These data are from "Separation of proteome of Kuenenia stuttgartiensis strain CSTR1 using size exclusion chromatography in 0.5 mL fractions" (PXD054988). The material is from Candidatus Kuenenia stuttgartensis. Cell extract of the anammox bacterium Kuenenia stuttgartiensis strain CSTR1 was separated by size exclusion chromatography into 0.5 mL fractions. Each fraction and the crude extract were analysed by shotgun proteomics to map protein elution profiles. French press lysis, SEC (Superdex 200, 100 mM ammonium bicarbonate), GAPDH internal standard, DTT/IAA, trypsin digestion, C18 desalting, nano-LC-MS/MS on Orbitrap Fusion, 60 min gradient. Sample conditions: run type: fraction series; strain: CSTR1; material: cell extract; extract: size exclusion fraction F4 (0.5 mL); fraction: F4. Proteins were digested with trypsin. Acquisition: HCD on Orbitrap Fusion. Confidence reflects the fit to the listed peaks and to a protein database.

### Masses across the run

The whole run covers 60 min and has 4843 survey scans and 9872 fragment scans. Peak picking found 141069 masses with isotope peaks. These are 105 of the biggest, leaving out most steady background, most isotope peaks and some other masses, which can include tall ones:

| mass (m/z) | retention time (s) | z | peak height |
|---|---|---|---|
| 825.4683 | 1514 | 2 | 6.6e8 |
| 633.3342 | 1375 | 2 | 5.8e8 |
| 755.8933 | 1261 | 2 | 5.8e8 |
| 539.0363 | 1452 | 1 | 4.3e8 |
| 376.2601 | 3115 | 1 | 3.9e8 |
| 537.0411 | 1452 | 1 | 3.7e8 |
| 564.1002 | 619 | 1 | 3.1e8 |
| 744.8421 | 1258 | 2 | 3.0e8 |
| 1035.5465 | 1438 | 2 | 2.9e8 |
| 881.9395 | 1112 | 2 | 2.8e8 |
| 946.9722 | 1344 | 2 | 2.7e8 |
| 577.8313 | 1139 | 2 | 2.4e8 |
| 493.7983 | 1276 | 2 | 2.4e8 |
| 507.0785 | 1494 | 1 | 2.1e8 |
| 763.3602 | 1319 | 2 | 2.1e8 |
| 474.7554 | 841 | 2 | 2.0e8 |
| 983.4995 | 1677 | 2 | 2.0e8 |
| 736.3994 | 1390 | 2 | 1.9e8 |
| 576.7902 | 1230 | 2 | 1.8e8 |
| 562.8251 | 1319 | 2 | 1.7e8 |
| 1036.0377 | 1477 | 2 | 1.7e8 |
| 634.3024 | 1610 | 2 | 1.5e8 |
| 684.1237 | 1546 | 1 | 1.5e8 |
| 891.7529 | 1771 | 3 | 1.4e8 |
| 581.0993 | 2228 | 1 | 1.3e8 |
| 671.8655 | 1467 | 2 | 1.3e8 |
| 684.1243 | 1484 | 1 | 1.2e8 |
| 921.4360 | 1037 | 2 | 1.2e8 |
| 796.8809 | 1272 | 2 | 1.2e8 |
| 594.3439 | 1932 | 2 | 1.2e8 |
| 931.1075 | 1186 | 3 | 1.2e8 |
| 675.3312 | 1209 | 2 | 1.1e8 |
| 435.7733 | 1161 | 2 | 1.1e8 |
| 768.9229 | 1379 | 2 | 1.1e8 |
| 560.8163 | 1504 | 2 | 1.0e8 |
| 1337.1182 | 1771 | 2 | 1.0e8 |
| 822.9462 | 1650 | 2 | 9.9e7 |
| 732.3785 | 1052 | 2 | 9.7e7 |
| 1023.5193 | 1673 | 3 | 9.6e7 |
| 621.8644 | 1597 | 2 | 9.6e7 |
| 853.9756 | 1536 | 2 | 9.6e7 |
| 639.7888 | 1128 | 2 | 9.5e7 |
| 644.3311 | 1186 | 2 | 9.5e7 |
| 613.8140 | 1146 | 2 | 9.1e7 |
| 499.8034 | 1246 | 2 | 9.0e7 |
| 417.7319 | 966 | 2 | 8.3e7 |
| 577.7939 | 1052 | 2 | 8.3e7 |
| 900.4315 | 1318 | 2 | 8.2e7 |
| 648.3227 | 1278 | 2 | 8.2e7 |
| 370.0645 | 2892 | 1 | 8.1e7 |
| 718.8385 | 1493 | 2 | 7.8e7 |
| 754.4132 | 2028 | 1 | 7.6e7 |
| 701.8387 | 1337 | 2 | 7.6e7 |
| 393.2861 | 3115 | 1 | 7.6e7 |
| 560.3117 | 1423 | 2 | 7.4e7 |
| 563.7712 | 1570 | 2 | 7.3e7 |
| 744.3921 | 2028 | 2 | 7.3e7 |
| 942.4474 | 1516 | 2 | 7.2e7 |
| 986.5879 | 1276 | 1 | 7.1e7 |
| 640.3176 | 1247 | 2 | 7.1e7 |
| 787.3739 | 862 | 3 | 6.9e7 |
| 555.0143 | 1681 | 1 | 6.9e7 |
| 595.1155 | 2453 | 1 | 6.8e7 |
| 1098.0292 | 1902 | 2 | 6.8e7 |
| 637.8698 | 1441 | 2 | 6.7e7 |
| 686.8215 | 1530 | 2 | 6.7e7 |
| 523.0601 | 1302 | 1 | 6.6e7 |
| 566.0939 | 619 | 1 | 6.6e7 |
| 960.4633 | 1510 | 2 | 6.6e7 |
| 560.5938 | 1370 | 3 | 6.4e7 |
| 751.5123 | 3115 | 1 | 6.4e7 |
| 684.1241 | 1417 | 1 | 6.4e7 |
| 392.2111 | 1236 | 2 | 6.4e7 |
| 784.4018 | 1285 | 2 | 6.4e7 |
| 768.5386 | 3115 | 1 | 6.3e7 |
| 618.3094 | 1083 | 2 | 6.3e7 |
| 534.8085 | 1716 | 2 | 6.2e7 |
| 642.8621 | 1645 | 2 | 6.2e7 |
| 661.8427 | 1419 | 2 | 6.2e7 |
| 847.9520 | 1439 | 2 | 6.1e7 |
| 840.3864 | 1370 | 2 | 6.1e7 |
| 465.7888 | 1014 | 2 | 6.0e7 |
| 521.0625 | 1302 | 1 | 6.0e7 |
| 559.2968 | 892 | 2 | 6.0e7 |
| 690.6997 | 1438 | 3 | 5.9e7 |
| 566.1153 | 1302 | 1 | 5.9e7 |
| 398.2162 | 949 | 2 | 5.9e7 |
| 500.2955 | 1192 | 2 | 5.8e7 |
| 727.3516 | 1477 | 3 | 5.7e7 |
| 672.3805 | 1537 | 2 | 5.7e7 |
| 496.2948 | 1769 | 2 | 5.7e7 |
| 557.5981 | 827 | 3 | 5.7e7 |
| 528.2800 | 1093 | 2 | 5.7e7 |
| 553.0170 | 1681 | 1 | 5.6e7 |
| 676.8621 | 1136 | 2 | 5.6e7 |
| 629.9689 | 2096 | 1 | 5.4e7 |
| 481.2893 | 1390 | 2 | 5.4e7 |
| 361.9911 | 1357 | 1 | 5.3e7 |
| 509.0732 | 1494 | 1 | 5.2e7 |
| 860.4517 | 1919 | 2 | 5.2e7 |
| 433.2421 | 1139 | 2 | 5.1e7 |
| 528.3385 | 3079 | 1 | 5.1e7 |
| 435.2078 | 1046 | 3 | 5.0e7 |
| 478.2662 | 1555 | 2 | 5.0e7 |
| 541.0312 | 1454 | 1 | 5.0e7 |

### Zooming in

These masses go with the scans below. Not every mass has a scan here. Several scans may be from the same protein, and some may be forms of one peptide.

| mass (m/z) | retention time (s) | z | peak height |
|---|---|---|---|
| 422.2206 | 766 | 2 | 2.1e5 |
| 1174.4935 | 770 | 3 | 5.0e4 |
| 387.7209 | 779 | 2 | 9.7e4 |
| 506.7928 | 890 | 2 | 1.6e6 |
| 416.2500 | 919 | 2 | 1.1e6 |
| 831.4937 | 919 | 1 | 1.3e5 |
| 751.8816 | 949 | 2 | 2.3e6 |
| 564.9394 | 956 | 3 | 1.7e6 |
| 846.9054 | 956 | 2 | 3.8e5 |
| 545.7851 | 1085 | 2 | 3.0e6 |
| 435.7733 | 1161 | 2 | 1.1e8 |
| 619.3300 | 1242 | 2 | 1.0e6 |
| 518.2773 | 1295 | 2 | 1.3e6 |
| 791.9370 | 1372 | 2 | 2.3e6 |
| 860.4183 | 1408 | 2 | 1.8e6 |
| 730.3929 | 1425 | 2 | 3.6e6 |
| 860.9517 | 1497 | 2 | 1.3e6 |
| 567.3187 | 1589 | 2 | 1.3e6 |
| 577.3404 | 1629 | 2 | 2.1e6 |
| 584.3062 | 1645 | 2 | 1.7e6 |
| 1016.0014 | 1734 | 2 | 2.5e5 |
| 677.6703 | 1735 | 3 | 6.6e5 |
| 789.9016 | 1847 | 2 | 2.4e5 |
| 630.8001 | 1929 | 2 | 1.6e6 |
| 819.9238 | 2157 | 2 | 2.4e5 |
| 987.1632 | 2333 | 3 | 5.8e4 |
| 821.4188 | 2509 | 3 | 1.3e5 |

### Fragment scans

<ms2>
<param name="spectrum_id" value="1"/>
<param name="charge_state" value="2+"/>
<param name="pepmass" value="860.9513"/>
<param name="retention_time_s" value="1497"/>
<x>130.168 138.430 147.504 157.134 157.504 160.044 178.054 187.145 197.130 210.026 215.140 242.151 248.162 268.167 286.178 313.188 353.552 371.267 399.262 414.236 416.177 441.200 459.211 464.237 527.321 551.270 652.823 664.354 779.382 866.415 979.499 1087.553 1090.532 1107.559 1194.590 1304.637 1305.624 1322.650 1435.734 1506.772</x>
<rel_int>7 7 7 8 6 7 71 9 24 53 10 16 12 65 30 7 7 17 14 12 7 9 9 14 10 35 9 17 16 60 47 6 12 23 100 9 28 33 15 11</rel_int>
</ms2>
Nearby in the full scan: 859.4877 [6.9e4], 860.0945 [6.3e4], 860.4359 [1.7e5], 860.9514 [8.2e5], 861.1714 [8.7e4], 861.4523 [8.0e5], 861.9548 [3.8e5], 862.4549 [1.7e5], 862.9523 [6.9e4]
Marked peaks:
187.145 a2
197.130 b2-H2O
215.140 b2
242.151 int. LQ
248.162 y2
268.167 b3-H2O
286.178 b3
313.188 int. ALQ
371.267 a4
399.262 b4
414.236 int. TALQ
464.237 y4
527.321 b5
551.270 y5
652.823 y12-H2O++
664.354 y6
779.382 y7
866.415 y8
979.499 y9
1090.532 y10-NH3
1107.559 y10
1194.590 y11
1304.637 y12-H2O
1305.624 y12-NH3
1322.650 y12
1435.734 y13
1506.772 y14
Peptide matches:
1) ITALQSQLSDISSETK (prob. 0.99)
Source protein: Uncharacterized protein (KsCSTR_45830, Q1PWG1, Kuenenia stuttgartiensis)

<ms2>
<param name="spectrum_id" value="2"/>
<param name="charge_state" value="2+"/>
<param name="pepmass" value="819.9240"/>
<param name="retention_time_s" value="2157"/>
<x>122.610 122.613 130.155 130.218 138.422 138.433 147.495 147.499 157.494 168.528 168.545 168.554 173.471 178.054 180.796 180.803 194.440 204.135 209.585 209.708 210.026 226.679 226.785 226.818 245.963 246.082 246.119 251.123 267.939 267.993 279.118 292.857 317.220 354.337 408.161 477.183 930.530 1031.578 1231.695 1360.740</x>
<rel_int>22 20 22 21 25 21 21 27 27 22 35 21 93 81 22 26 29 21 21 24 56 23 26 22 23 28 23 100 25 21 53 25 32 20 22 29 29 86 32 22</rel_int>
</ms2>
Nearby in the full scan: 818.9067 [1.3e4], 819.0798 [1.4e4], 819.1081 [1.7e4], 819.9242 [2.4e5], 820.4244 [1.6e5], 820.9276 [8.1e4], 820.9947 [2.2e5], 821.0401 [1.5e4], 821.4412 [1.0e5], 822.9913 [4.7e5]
Marked peaks:
204.135 y2
251.123 a2
279.118 b2
317.220 y3
408.161 b3
477.183 b4-H2O
930.530 y9
1031.578 y10
1231.695 y12
1360.740 y13
Peptide matches:
1) MFESITNSLEAVLGK (prob. 0.90)
Source protein: Signal recognition particle protein (Ffh, Q1Q248, Kuenenia stuttgartiensis)

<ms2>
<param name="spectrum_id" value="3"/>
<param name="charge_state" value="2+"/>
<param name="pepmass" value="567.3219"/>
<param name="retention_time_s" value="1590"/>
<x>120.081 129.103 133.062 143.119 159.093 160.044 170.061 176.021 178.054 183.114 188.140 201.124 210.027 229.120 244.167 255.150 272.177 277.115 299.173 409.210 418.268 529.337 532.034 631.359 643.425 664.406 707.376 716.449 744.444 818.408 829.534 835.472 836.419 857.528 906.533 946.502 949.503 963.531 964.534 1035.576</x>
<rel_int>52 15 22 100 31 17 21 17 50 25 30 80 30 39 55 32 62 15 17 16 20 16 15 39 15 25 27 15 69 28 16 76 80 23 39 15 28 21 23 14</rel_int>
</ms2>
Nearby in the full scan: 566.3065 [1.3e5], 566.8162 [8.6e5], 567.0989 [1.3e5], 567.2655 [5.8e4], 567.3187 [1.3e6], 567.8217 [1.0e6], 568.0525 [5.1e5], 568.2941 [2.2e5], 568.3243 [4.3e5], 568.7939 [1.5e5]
Marked peaks:
120.081 Imm-F
133.062 y2
277.115 y4
631.359 b5
716.449 a6
744.444 b6
829.534 a7
857.528 b7
Peptide matches:
1) RVEFVIISGGG (prob. 0.50)
Source protein: Flagellar motor rotation protein MotB (motB, Q1PWX8, Kuenenia stuttgartiensis), if the peptide is right
Likely also present: WIEGLQFDK [z=2] - y3 409.210, y6 707.376, y7 836.419, y8 949.503

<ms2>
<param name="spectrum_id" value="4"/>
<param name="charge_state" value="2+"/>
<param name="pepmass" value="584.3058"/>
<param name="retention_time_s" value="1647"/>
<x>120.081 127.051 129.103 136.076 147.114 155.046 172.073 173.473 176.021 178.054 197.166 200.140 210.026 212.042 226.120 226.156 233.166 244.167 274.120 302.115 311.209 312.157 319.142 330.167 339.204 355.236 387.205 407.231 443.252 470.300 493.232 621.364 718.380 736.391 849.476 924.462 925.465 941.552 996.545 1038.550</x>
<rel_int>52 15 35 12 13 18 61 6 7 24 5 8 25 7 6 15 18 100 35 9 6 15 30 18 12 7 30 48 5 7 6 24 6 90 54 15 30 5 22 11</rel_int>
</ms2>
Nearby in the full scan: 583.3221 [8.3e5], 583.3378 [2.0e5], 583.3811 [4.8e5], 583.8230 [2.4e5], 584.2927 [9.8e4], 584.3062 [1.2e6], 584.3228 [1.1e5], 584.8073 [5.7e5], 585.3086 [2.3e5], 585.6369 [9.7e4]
Marked peaks:
120.081 Imm-F
129.103 y1-H2O
136.076 Imm-Y
147.114 y1
155.046 b2-NH3
172.073 b2
226.156 y2-H2O
244.167 y2
302.115 b3-NH3
312.157 int. LDT-H2O
319.142 b3
330.167 int. LDT
407.231 y3
443.252 int. LDTI
493.232 int. DTIY
621.364 y5
718.380 y6-H2O
736.391 y6
849.476 y7
996.545 y8
Peptide matches:
1) GNFLDTIYPK (prob. 0.99)
Source protein: Uncharacterized protein (KsCSTR_45830, Q1PWG1, Kuenenia stuttgartiensis)

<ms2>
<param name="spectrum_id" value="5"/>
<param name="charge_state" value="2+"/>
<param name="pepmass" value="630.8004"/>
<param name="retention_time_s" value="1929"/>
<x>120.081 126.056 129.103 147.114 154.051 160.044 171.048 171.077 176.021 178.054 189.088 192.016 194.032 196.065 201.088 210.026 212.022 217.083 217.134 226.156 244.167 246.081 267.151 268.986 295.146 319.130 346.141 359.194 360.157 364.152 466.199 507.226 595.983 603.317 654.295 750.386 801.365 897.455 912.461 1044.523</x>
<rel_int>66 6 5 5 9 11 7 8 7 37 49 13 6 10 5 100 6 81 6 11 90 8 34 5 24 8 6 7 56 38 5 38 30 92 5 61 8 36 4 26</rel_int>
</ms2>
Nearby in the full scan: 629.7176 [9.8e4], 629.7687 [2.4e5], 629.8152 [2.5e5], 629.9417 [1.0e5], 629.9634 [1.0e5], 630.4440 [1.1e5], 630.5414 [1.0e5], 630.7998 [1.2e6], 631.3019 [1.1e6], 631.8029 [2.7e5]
Marked peaks:
120.081 Imm-F
129.103 y1-H2O
147.114 y1
189.088 a2
217.083 b2
226.156 y2-H2O
244.167 y2
267.151 int. FF-CO
295.146 int. FF
346.141 b3-H2O
359.194 y3
360.157 int. PFD
364.152 b3
507.226 int. FPFD
603.317 y5
750.386 y6
897.455 y7
1044.523 y8
Peptide matches:
1) SEFFFPFDPK (prob. 0.99)
Source protein: Putative (Monoheme) protein (KsCSTR_07950, A0A6G7GLE7, Kuenenia stuttgartiensis)

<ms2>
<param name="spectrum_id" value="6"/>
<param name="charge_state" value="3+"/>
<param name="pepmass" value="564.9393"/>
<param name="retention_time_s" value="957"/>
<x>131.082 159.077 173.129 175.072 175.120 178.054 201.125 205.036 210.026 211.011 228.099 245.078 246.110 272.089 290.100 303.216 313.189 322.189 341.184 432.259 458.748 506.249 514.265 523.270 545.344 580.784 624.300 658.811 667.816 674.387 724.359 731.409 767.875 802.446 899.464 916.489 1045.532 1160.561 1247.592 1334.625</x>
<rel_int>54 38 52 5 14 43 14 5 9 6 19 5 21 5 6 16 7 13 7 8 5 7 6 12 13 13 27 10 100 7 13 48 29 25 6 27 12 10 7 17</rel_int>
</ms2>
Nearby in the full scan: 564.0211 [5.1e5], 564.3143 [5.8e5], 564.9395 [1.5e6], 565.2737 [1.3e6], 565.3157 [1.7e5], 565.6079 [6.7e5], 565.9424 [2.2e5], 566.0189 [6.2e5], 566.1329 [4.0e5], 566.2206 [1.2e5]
Marked peaks:
131.082 a2
159.077 b2
173.129 int. SI-CO
175.072 int. SS
175.120 y1
201.125 int. SI
228.099 b3-H2O
245.078 int. DE
246.110 b3
272.089 int. SSD-H2O
290.100 int. SSD
303.216 y2
341.184 b4-H2O
432.259 y3
458.748 y8++
514.265 y9-H2O++
523.270 y9++
545.344 y4
580.784 y10++
624.300 y11++
658.811 y12-H2O++
667.816 y12++
674.387 y5
724.359 y13++
731.409 y6
767.875 y14++
802.446 y7
899.464 y8-NH3
916.489 y8
1045.532 y9
1160.561 y10
1247.592 y11
1334.625 y12
Peptide matches:
1) SASISSDENAGELEKR (prob. 0.99)
Source protein: Methionyl-tRNA formyltransferase (Fmt, Q1Q7Q1, Kuenenia stuttgartiensis)

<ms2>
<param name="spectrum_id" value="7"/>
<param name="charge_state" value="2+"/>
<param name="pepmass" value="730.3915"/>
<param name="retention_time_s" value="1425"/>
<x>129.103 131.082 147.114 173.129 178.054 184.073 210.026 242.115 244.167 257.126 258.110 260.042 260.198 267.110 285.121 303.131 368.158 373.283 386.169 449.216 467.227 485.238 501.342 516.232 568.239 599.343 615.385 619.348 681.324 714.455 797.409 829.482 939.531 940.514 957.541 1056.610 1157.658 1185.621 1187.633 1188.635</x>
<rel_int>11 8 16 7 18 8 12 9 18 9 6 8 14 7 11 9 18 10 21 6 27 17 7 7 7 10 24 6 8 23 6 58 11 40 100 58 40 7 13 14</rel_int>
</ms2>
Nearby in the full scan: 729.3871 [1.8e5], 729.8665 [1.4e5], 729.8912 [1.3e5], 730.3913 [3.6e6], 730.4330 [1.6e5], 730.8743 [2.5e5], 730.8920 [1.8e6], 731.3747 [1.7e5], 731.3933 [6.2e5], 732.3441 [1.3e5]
Marked peaks:
129.103 y1-H2O
147.114 y1
184.073 b3-H2O
260.198 y2
285.121 b4-H2O
303.131 b4
373.283 y3
386.169 b5-H2O
485.238 b6-H2O
501.342 y4
615.385 y5
714.455 y6
829.482 y7
939.531 y8-H2O
940.514 y8-NH3
957.541 y8
1056.610 y9
1157.658 y10
Peptide matches:
1) GSGTTVQDVNQLLK (prob. 0.99)
Source protein: Signal recognition particle protein (Ffh, Q1Q248, Kuenenia stuttgartiensis)

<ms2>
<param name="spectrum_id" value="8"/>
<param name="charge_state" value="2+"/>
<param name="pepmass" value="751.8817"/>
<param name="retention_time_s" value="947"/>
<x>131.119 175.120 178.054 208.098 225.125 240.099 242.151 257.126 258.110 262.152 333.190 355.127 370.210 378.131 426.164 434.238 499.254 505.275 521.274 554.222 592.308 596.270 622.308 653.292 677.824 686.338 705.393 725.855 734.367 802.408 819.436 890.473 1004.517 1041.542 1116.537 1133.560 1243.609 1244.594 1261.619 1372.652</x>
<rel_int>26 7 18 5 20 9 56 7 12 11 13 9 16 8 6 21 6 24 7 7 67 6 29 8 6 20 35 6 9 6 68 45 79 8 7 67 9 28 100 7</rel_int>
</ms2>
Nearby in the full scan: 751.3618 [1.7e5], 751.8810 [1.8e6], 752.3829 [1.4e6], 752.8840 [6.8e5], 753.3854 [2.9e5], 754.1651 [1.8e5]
Marked peaks:
175.120 y1
225.125 b2-NH3
240.099 int. QE-H2O
242.151 b2
257.126 int. QQ
258.110 int. QE
262.152 y2
333.190 y3
370.210 b3
434.238 y4
499.254 b4
505.275 y5
592.308 y6
596.270 b5-NH3
622.308 y12-H2O++
686.338 y13-H2O++
705.393 y7
802.408 y8-NH3
819.436 y8
890.473 y9
1004.517 y10
1116.537 y11-NH3
1133.560 y11
1243.609 y12-H2O
1244.594 y12-NH3
1261.619 y12
1372.652 y13-NH3
Peptide matches:
1) LQQENANLSATASR (prob. 0.99)
Source protein: Flagellar motor rotation protein MotB (motB, Q1PWX8, Kuenenia stuttgartiensis)

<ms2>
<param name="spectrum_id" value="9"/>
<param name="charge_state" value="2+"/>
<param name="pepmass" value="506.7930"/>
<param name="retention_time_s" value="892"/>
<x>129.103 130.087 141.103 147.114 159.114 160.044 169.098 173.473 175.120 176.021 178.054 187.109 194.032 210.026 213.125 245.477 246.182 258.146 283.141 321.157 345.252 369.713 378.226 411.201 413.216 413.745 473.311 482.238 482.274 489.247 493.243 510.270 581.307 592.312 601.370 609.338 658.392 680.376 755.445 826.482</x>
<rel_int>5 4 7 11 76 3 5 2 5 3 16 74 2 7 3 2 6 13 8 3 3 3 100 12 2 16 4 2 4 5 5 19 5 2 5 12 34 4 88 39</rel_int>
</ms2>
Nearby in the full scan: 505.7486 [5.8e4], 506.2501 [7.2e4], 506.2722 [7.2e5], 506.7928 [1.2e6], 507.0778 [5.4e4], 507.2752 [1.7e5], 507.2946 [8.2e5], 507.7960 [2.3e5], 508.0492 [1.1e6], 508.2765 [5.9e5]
Marked peaks:
129.103 y1-H2O
130.087 y1-NH3
147.114 y1
159.114 a2
169.098 b2-H2O
187.109 b2
246.182 y2
258.146 b3
283.141 int. PGQ
345.252 y3
369.713 y7-NH3++
378.226 y7++
411.201 int. PGQQ
413.216 int. GQQV
413.745 y8++
473.311 y4
510.270 int. PGQQV
601.370 y5
609.338 int. PGQQVV
658.392 y6
755.445 y7
826.482 y8
Peptide matches:
1) SVAPGQQVVK (prob. 0.99)
Source protein: Signal recognition particle protein (Ffh, Q1Q248, Kuenenia stuttgartiensis)

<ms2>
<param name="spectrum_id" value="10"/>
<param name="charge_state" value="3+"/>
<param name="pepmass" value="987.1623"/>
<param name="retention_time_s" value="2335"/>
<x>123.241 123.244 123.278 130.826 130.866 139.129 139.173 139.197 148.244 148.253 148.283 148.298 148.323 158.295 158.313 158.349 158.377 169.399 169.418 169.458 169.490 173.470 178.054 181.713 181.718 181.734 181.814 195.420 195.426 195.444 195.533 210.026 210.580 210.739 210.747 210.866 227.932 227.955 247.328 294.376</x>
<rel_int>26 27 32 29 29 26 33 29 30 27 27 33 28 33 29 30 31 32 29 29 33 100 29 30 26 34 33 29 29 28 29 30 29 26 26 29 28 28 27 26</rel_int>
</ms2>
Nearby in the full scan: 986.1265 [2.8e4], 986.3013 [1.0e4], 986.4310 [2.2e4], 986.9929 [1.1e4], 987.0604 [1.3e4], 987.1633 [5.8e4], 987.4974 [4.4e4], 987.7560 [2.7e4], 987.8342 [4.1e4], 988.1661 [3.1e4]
Marked peaks: nothing assigned
Peptide matches: no peptide assigned

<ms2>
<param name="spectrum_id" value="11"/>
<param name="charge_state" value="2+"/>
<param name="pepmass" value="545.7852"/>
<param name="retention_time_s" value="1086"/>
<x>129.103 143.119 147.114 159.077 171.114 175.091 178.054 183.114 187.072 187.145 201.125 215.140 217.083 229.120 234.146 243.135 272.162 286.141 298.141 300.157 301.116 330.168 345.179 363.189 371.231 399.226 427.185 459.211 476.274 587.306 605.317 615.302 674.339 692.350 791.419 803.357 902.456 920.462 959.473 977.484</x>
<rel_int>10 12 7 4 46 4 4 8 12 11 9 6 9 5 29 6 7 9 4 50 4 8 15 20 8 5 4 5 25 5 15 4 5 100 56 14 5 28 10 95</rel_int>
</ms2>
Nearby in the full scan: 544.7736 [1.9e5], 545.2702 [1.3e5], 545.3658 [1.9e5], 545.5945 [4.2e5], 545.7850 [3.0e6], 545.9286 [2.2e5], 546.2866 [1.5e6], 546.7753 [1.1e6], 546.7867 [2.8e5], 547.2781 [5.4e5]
Marked peaks:
129.103 y1-H2O
147.114 y1
201.125 a2
229.120 b2
234.146 y2
330.168 int. EIS
459.211 int. EEIS
476.274 y4
587.306 y5-H2O
605.317 y5
615.302 b6
959.473 y9-H2O
977.484 y9
Peptide matches:
1) LDLSGEEISK (prob. 0.50)
2) LDLGSEEISK (prob. 0.40)
3) LDLSGEIESK (prob. 0.05)
These differ by one swap of neighbours.
Source protein: Transposase IS4-like domain-containing protein (KsCSTR_34150, A0A6G7GTW3, Kuenenia stuttgartiensis), if the peptide is right

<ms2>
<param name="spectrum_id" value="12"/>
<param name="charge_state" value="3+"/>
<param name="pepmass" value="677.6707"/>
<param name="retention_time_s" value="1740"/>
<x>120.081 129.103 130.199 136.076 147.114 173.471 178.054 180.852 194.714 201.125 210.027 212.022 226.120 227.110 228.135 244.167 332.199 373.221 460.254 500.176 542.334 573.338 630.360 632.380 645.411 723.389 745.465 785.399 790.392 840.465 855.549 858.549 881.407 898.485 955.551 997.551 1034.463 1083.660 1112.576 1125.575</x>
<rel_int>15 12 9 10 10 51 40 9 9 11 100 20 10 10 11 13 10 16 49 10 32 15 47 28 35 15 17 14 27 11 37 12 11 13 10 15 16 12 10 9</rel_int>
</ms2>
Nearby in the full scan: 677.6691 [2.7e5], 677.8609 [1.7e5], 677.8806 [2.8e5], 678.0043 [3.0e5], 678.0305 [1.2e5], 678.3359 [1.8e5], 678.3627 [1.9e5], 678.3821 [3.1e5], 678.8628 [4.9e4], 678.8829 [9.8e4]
Marked peaks:
136.076 Imm-Y
373.221 y3
460.254 y4
573.338 y5
630.360 y6
785.399 b7
790.392 y7
898.485 b8
997.551 b9
1034.463 y9
1112.576 b10
Peptide matches:
1) ANSVLHYLVDEC(cam)GISPTR (prob. 0.99)
Source protein: Flagellar motor rotation protein MotB (motB, Q1PWX8, Kuenenia stuttgartiensis)

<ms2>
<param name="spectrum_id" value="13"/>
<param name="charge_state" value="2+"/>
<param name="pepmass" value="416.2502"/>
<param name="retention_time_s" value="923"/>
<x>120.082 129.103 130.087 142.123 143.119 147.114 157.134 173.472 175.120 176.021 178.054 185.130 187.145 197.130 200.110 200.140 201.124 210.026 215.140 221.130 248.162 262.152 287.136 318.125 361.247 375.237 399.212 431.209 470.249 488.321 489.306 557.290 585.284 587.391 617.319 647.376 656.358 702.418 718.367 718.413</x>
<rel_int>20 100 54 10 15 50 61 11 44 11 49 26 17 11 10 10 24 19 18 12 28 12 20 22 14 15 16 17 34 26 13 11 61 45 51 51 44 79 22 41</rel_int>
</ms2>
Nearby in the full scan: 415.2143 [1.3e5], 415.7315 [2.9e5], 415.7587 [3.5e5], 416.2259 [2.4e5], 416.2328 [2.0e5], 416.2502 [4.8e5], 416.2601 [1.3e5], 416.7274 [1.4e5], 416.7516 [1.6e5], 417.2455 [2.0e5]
Marked peaks:
129.103 y1-H2O
130.087 y1-NH3
147.114 y1
157.134 a2
185.130 b2
248.162 y2
287.136 int. AGTG
361.247 y3
489.306 y5
647.376 y7
718.413 y8
Peptide matches:
1) LAGTGAITK (prob. 0.99)
Source protein: Flagellar motor rotation protein MotB (motB, Q1PWX8, Kuenenia stuttgartiensis)

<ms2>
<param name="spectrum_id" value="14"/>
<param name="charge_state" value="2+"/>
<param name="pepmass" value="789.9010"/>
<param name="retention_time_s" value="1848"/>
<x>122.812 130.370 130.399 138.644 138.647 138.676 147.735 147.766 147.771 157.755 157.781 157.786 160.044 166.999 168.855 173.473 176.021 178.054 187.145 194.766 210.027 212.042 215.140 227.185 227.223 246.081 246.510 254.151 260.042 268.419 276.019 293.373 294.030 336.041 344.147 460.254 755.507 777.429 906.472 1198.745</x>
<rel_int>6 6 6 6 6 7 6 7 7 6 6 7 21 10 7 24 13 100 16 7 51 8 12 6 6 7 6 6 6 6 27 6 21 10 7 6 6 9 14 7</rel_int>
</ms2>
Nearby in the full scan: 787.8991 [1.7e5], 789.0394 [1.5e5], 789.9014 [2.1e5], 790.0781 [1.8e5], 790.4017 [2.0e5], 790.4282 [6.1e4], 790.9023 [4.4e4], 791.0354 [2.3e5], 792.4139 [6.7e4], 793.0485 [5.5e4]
Marked peaks:
187.145 a2
215.140 b2
460.254 y4
777.429 y7
906.472 y8
Peptide matches:
1) TLANC(cam)IEGFLANQK (prob. 0.90)
Source protein: Transposase IS4-like domain-containing protein (KsCSTR_34150, A0A6G7GTW3, Kuenenia stuttgartiensis)

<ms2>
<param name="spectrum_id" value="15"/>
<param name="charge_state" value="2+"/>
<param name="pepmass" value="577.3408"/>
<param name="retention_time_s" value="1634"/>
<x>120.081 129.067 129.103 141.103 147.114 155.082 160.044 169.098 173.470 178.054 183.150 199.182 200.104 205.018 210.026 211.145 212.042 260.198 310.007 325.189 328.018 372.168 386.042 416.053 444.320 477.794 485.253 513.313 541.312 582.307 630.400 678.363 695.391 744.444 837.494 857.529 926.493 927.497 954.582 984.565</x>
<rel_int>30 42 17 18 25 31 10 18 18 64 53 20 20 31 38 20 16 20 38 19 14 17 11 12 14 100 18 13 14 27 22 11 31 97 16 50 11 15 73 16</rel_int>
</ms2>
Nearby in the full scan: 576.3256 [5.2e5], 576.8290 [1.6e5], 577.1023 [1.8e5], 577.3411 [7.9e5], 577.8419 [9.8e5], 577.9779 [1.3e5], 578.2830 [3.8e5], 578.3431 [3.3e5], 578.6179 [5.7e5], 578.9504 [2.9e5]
Marked peaks:
129.067 b2
129.103 y1-H2O
141.103 int. AP-CO
147.114 y1
169.098 int. AP
183.150 int. PI-CO
200.104 b3
211.145 int. PI
260.198 y2
325.189 int. PIN
372.168 int. NWA
444.320 y4
477.794 y8++
485.253 int. INWA
513.313 y9++
582.307 int. PINWA
630.400 y5
695.391 int. PINWAI
744.444 y6
857.529 y7
954.582 y8
Peptide matches:
1) GAAPINWAIIK (prob. 0.99)
Source protein: Methionyl-tRNA formyltransferase (Fmt, Q1Q7Q1, Kuenenia stuttgartiensis)

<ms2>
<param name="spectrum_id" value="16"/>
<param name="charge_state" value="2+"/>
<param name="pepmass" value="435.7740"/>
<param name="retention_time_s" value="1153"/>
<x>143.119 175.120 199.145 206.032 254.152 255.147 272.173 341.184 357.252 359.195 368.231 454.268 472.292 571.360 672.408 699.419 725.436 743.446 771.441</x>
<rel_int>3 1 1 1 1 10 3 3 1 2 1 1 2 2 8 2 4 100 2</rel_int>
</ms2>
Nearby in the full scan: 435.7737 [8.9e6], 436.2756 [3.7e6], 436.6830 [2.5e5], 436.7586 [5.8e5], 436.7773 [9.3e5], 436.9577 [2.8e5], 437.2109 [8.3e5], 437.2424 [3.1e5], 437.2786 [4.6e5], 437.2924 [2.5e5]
Marked peaks:
357.252 y3
Peptide matches:
1) KTNIGPLK (prob. 0.30)
Source protein: Hypothetical FAD oxidoreductase protein (KsCSTR_28830, Q1Q5X9, Kuenenia stuttgartiensis), if the peptide is right

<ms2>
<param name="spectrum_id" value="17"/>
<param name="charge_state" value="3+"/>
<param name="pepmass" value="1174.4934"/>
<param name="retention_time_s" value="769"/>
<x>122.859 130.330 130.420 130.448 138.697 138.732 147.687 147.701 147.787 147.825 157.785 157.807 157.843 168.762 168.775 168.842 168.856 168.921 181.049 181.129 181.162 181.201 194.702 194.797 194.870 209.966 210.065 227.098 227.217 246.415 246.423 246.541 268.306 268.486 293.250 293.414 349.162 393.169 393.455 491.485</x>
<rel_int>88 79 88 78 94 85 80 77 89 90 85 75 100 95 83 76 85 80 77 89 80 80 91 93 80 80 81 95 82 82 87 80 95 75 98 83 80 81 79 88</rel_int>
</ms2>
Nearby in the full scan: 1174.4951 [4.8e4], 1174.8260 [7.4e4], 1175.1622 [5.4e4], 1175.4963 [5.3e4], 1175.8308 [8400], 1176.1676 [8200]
Marked peaks: nothing assigned
Peptide matches: no peptide assigned

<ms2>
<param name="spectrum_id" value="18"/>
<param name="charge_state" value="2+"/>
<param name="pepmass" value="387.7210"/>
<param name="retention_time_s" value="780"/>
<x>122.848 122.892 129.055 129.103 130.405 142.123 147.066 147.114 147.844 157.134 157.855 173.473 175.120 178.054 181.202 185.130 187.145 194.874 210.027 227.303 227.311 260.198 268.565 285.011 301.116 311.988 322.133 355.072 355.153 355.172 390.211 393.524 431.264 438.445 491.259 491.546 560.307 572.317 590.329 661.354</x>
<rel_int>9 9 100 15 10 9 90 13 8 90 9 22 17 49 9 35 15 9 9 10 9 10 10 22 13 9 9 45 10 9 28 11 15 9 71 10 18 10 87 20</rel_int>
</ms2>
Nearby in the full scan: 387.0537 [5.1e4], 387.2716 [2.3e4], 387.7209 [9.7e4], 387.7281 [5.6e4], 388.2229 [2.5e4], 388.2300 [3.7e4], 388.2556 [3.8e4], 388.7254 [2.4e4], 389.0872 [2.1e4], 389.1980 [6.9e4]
Marked peaks:
129.103 y1-H2O
147.114 y1
187.145 a2
260.198 y2
431.264 y4
560.307 y5
661.354 y6
Peptide matches:
1) LTEGNIK (prob. 0.85)
Source protein: Signal recognition particle protein (Ffh, Q1Q248, Kuenenia stuttgartiensis)

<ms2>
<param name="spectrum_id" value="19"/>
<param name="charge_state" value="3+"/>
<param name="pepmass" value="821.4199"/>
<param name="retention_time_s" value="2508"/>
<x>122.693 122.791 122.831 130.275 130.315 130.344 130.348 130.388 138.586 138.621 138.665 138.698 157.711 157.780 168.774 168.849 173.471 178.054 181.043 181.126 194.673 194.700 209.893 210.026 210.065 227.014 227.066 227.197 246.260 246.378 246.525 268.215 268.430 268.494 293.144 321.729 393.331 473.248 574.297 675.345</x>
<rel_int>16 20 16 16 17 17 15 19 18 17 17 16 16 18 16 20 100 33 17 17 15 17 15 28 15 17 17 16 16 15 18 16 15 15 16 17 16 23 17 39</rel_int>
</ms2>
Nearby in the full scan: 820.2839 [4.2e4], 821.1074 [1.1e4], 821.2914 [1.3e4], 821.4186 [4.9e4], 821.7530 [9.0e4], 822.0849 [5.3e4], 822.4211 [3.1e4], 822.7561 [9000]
Marked peaks:
473.248 y4
574.297 y5
675.345 y6
Peptide matches:
1) ITIDNVADAIAAFEETLTTPNSR (prob. 0.60)
Source protein: Cytochrome c551 peroxidase (ccpA, Q1Q0Y1, Kuenenia stuttgartiensis), if the peptide is right

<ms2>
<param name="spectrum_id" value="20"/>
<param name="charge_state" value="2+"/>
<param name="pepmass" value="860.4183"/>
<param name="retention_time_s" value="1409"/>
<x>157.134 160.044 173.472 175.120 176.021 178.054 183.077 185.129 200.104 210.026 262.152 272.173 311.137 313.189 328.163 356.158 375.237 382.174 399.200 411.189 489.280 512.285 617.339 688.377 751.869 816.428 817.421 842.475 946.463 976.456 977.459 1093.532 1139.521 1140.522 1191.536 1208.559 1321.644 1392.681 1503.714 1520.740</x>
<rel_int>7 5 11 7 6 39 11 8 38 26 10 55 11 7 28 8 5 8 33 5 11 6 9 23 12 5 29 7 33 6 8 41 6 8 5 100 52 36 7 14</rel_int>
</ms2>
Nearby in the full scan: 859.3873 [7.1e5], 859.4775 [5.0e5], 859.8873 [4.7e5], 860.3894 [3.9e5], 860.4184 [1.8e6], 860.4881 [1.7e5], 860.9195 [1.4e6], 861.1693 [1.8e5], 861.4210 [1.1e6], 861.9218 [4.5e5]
Marked peaks:
157.134 int. AI-CO
175.120 y1
183.077 b2-NH3
185.129 int. AI
200.104 b2
262.152 y2
311.137 b3-NH3
313.189 int. QAI
328.163 b3
375.237 y3
382.174 b4-NH3
399.200 b4
489.280 y4
512.285 b5
617.339 y5
688.377 y6
751.869 y13-H2O++
817.421 y7
946.463 y8
1093.532 y9
1191.536 y10-NH3
1208.559 y10
1321.644 y11
1392.681 y12
1503.714 y13-NH3
1520.740 y13
Peptide matches:
1) AQQAIDFEEAQNLSR (prob. 0.99)
Source protein: Signal recognition particle protein (Ffh, Q1Q248, Kuenenia stuttgartiensis)

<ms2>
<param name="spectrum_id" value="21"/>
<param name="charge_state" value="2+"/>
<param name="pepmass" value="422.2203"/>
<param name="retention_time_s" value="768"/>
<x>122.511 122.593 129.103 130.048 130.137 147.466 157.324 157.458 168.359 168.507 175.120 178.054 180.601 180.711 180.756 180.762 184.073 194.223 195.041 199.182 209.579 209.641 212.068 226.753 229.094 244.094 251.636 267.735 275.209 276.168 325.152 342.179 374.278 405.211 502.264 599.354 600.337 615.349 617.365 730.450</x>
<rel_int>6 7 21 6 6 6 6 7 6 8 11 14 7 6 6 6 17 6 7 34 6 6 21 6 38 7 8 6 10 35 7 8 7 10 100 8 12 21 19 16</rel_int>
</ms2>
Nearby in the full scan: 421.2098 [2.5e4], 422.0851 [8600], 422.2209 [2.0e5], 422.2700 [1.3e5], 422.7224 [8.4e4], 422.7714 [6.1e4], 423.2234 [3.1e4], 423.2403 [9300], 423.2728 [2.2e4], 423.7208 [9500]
Marked peaks:
175.120 y1
212.068 b2-NH3
229.094 b2
251.636 y4++
276.168 y2
325.152 b3-NH3
342.179 b3
405.211 y3
502.264 y4
615.349 y5
Peptide matches:
1) NNLPETR (prob. 0.99)
Source protein: Methionyl-tRNA formyltransferase (Fmt, Q1Q7Q1, Kuenenia stuttgartiensis)

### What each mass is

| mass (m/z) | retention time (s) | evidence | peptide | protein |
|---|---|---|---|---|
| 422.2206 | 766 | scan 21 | NNLPETR | Fmt |
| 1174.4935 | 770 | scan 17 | unassigned | - |
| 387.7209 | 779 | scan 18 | LTEGNIK | Ffh |
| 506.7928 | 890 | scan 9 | SVAPGQQVVK | Ffh |
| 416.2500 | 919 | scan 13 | LAGTGAITK | motB |
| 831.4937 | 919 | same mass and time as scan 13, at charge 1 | LAGTGAITK | motB |
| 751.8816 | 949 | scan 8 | LQQENANLSATASR | motB |
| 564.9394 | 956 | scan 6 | SASISSDENAGELEKR | Fmt |
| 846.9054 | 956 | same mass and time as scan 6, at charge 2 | SASISSDENAGELEKR | Fmt |
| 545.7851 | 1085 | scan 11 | LDLSGEEISK (uncertain) | Transposase IS4-like domain-containing protein (A0A6G7GTW3), if the peptide is right |
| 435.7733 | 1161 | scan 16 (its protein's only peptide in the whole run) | KTNIGPLK (only a guess) | Hypothetical FAD oxidoreductase protein (Q1Q5X9), if the peptide is right (rests on one peptide) |
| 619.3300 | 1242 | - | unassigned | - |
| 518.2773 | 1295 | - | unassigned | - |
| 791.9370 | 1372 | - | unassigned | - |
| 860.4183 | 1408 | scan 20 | AQQAIDFEEAQNLSR | Ffh |
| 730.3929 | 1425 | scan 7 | GSGTTVQDVNQLLK | Ffh |
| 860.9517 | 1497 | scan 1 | ITALQSQLSDISSETK | Uncharacterized protein (Q1PWG1) |
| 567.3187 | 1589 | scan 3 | RVEFVIISGGG (only a guess) | motB, if the peptide is right |
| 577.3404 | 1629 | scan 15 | GAAPINWAIIK | Fmt |
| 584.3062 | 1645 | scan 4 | GNFLDTIYPK | Uncharacterized protein (Q1PWG1) |
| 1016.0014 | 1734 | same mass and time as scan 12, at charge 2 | ANSVLHYLVDEC(cam)GISPTR | motB |
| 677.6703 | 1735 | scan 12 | ANSVLHYLVDEC(cam)GISPTR | motB |
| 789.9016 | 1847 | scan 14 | TLANC(cam)IEGFLANQK | Transposase IS4-like domain-containing protein (A0A6G7GTW3) |
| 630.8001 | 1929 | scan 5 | SEFFFPFDPK | Putative (Monoheme) protein (A0A6G7GLE7) |
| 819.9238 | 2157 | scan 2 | MFESITNSLEAVLGK | Ffh |
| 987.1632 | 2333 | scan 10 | unassigned | - |
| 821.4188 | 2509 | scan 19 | ITIDNVADAIAAFEETLTTPNSR (uncertain) | ccpA, if the peptide is right |

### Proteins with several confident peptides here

- Scans 1 and 4: 2 peptides of Uncharacterized protein (KsCSTR_45830, Q1PWG1, Kuenenia stuttgartiensis). These scans cover residues 99-108 and 134-149 of its 184 residues.
- Scans 2, 7, 9, 18 and 20: 5 peptides of Signal recognition particle protein (Ffh, Q1Q248, Kuenenia stuttgartiensis). These scans cover residues 1-15, 22-28, 67-76, 305-319 and 400-413 of its 450 residues.
- Scans 6, 15 and 21: 3 peptides of Methionyl-tRNA formyltransferase (Fmt, Q1Q7Q1, Kuenenia stuttgartiensis). These scans cover residues 116-126, 152-167 and 240-246 of its 320 residues.
- Scans 8, 12 and 13: 3 peptides of Flagellar motor rotation protein MotB (motB, Q1PWX8, Kuenenia stuttgartiensis). These scans cover residues 46-59, 78-86 and 162-179 of its 215 residues. Scan 3 may belong here too.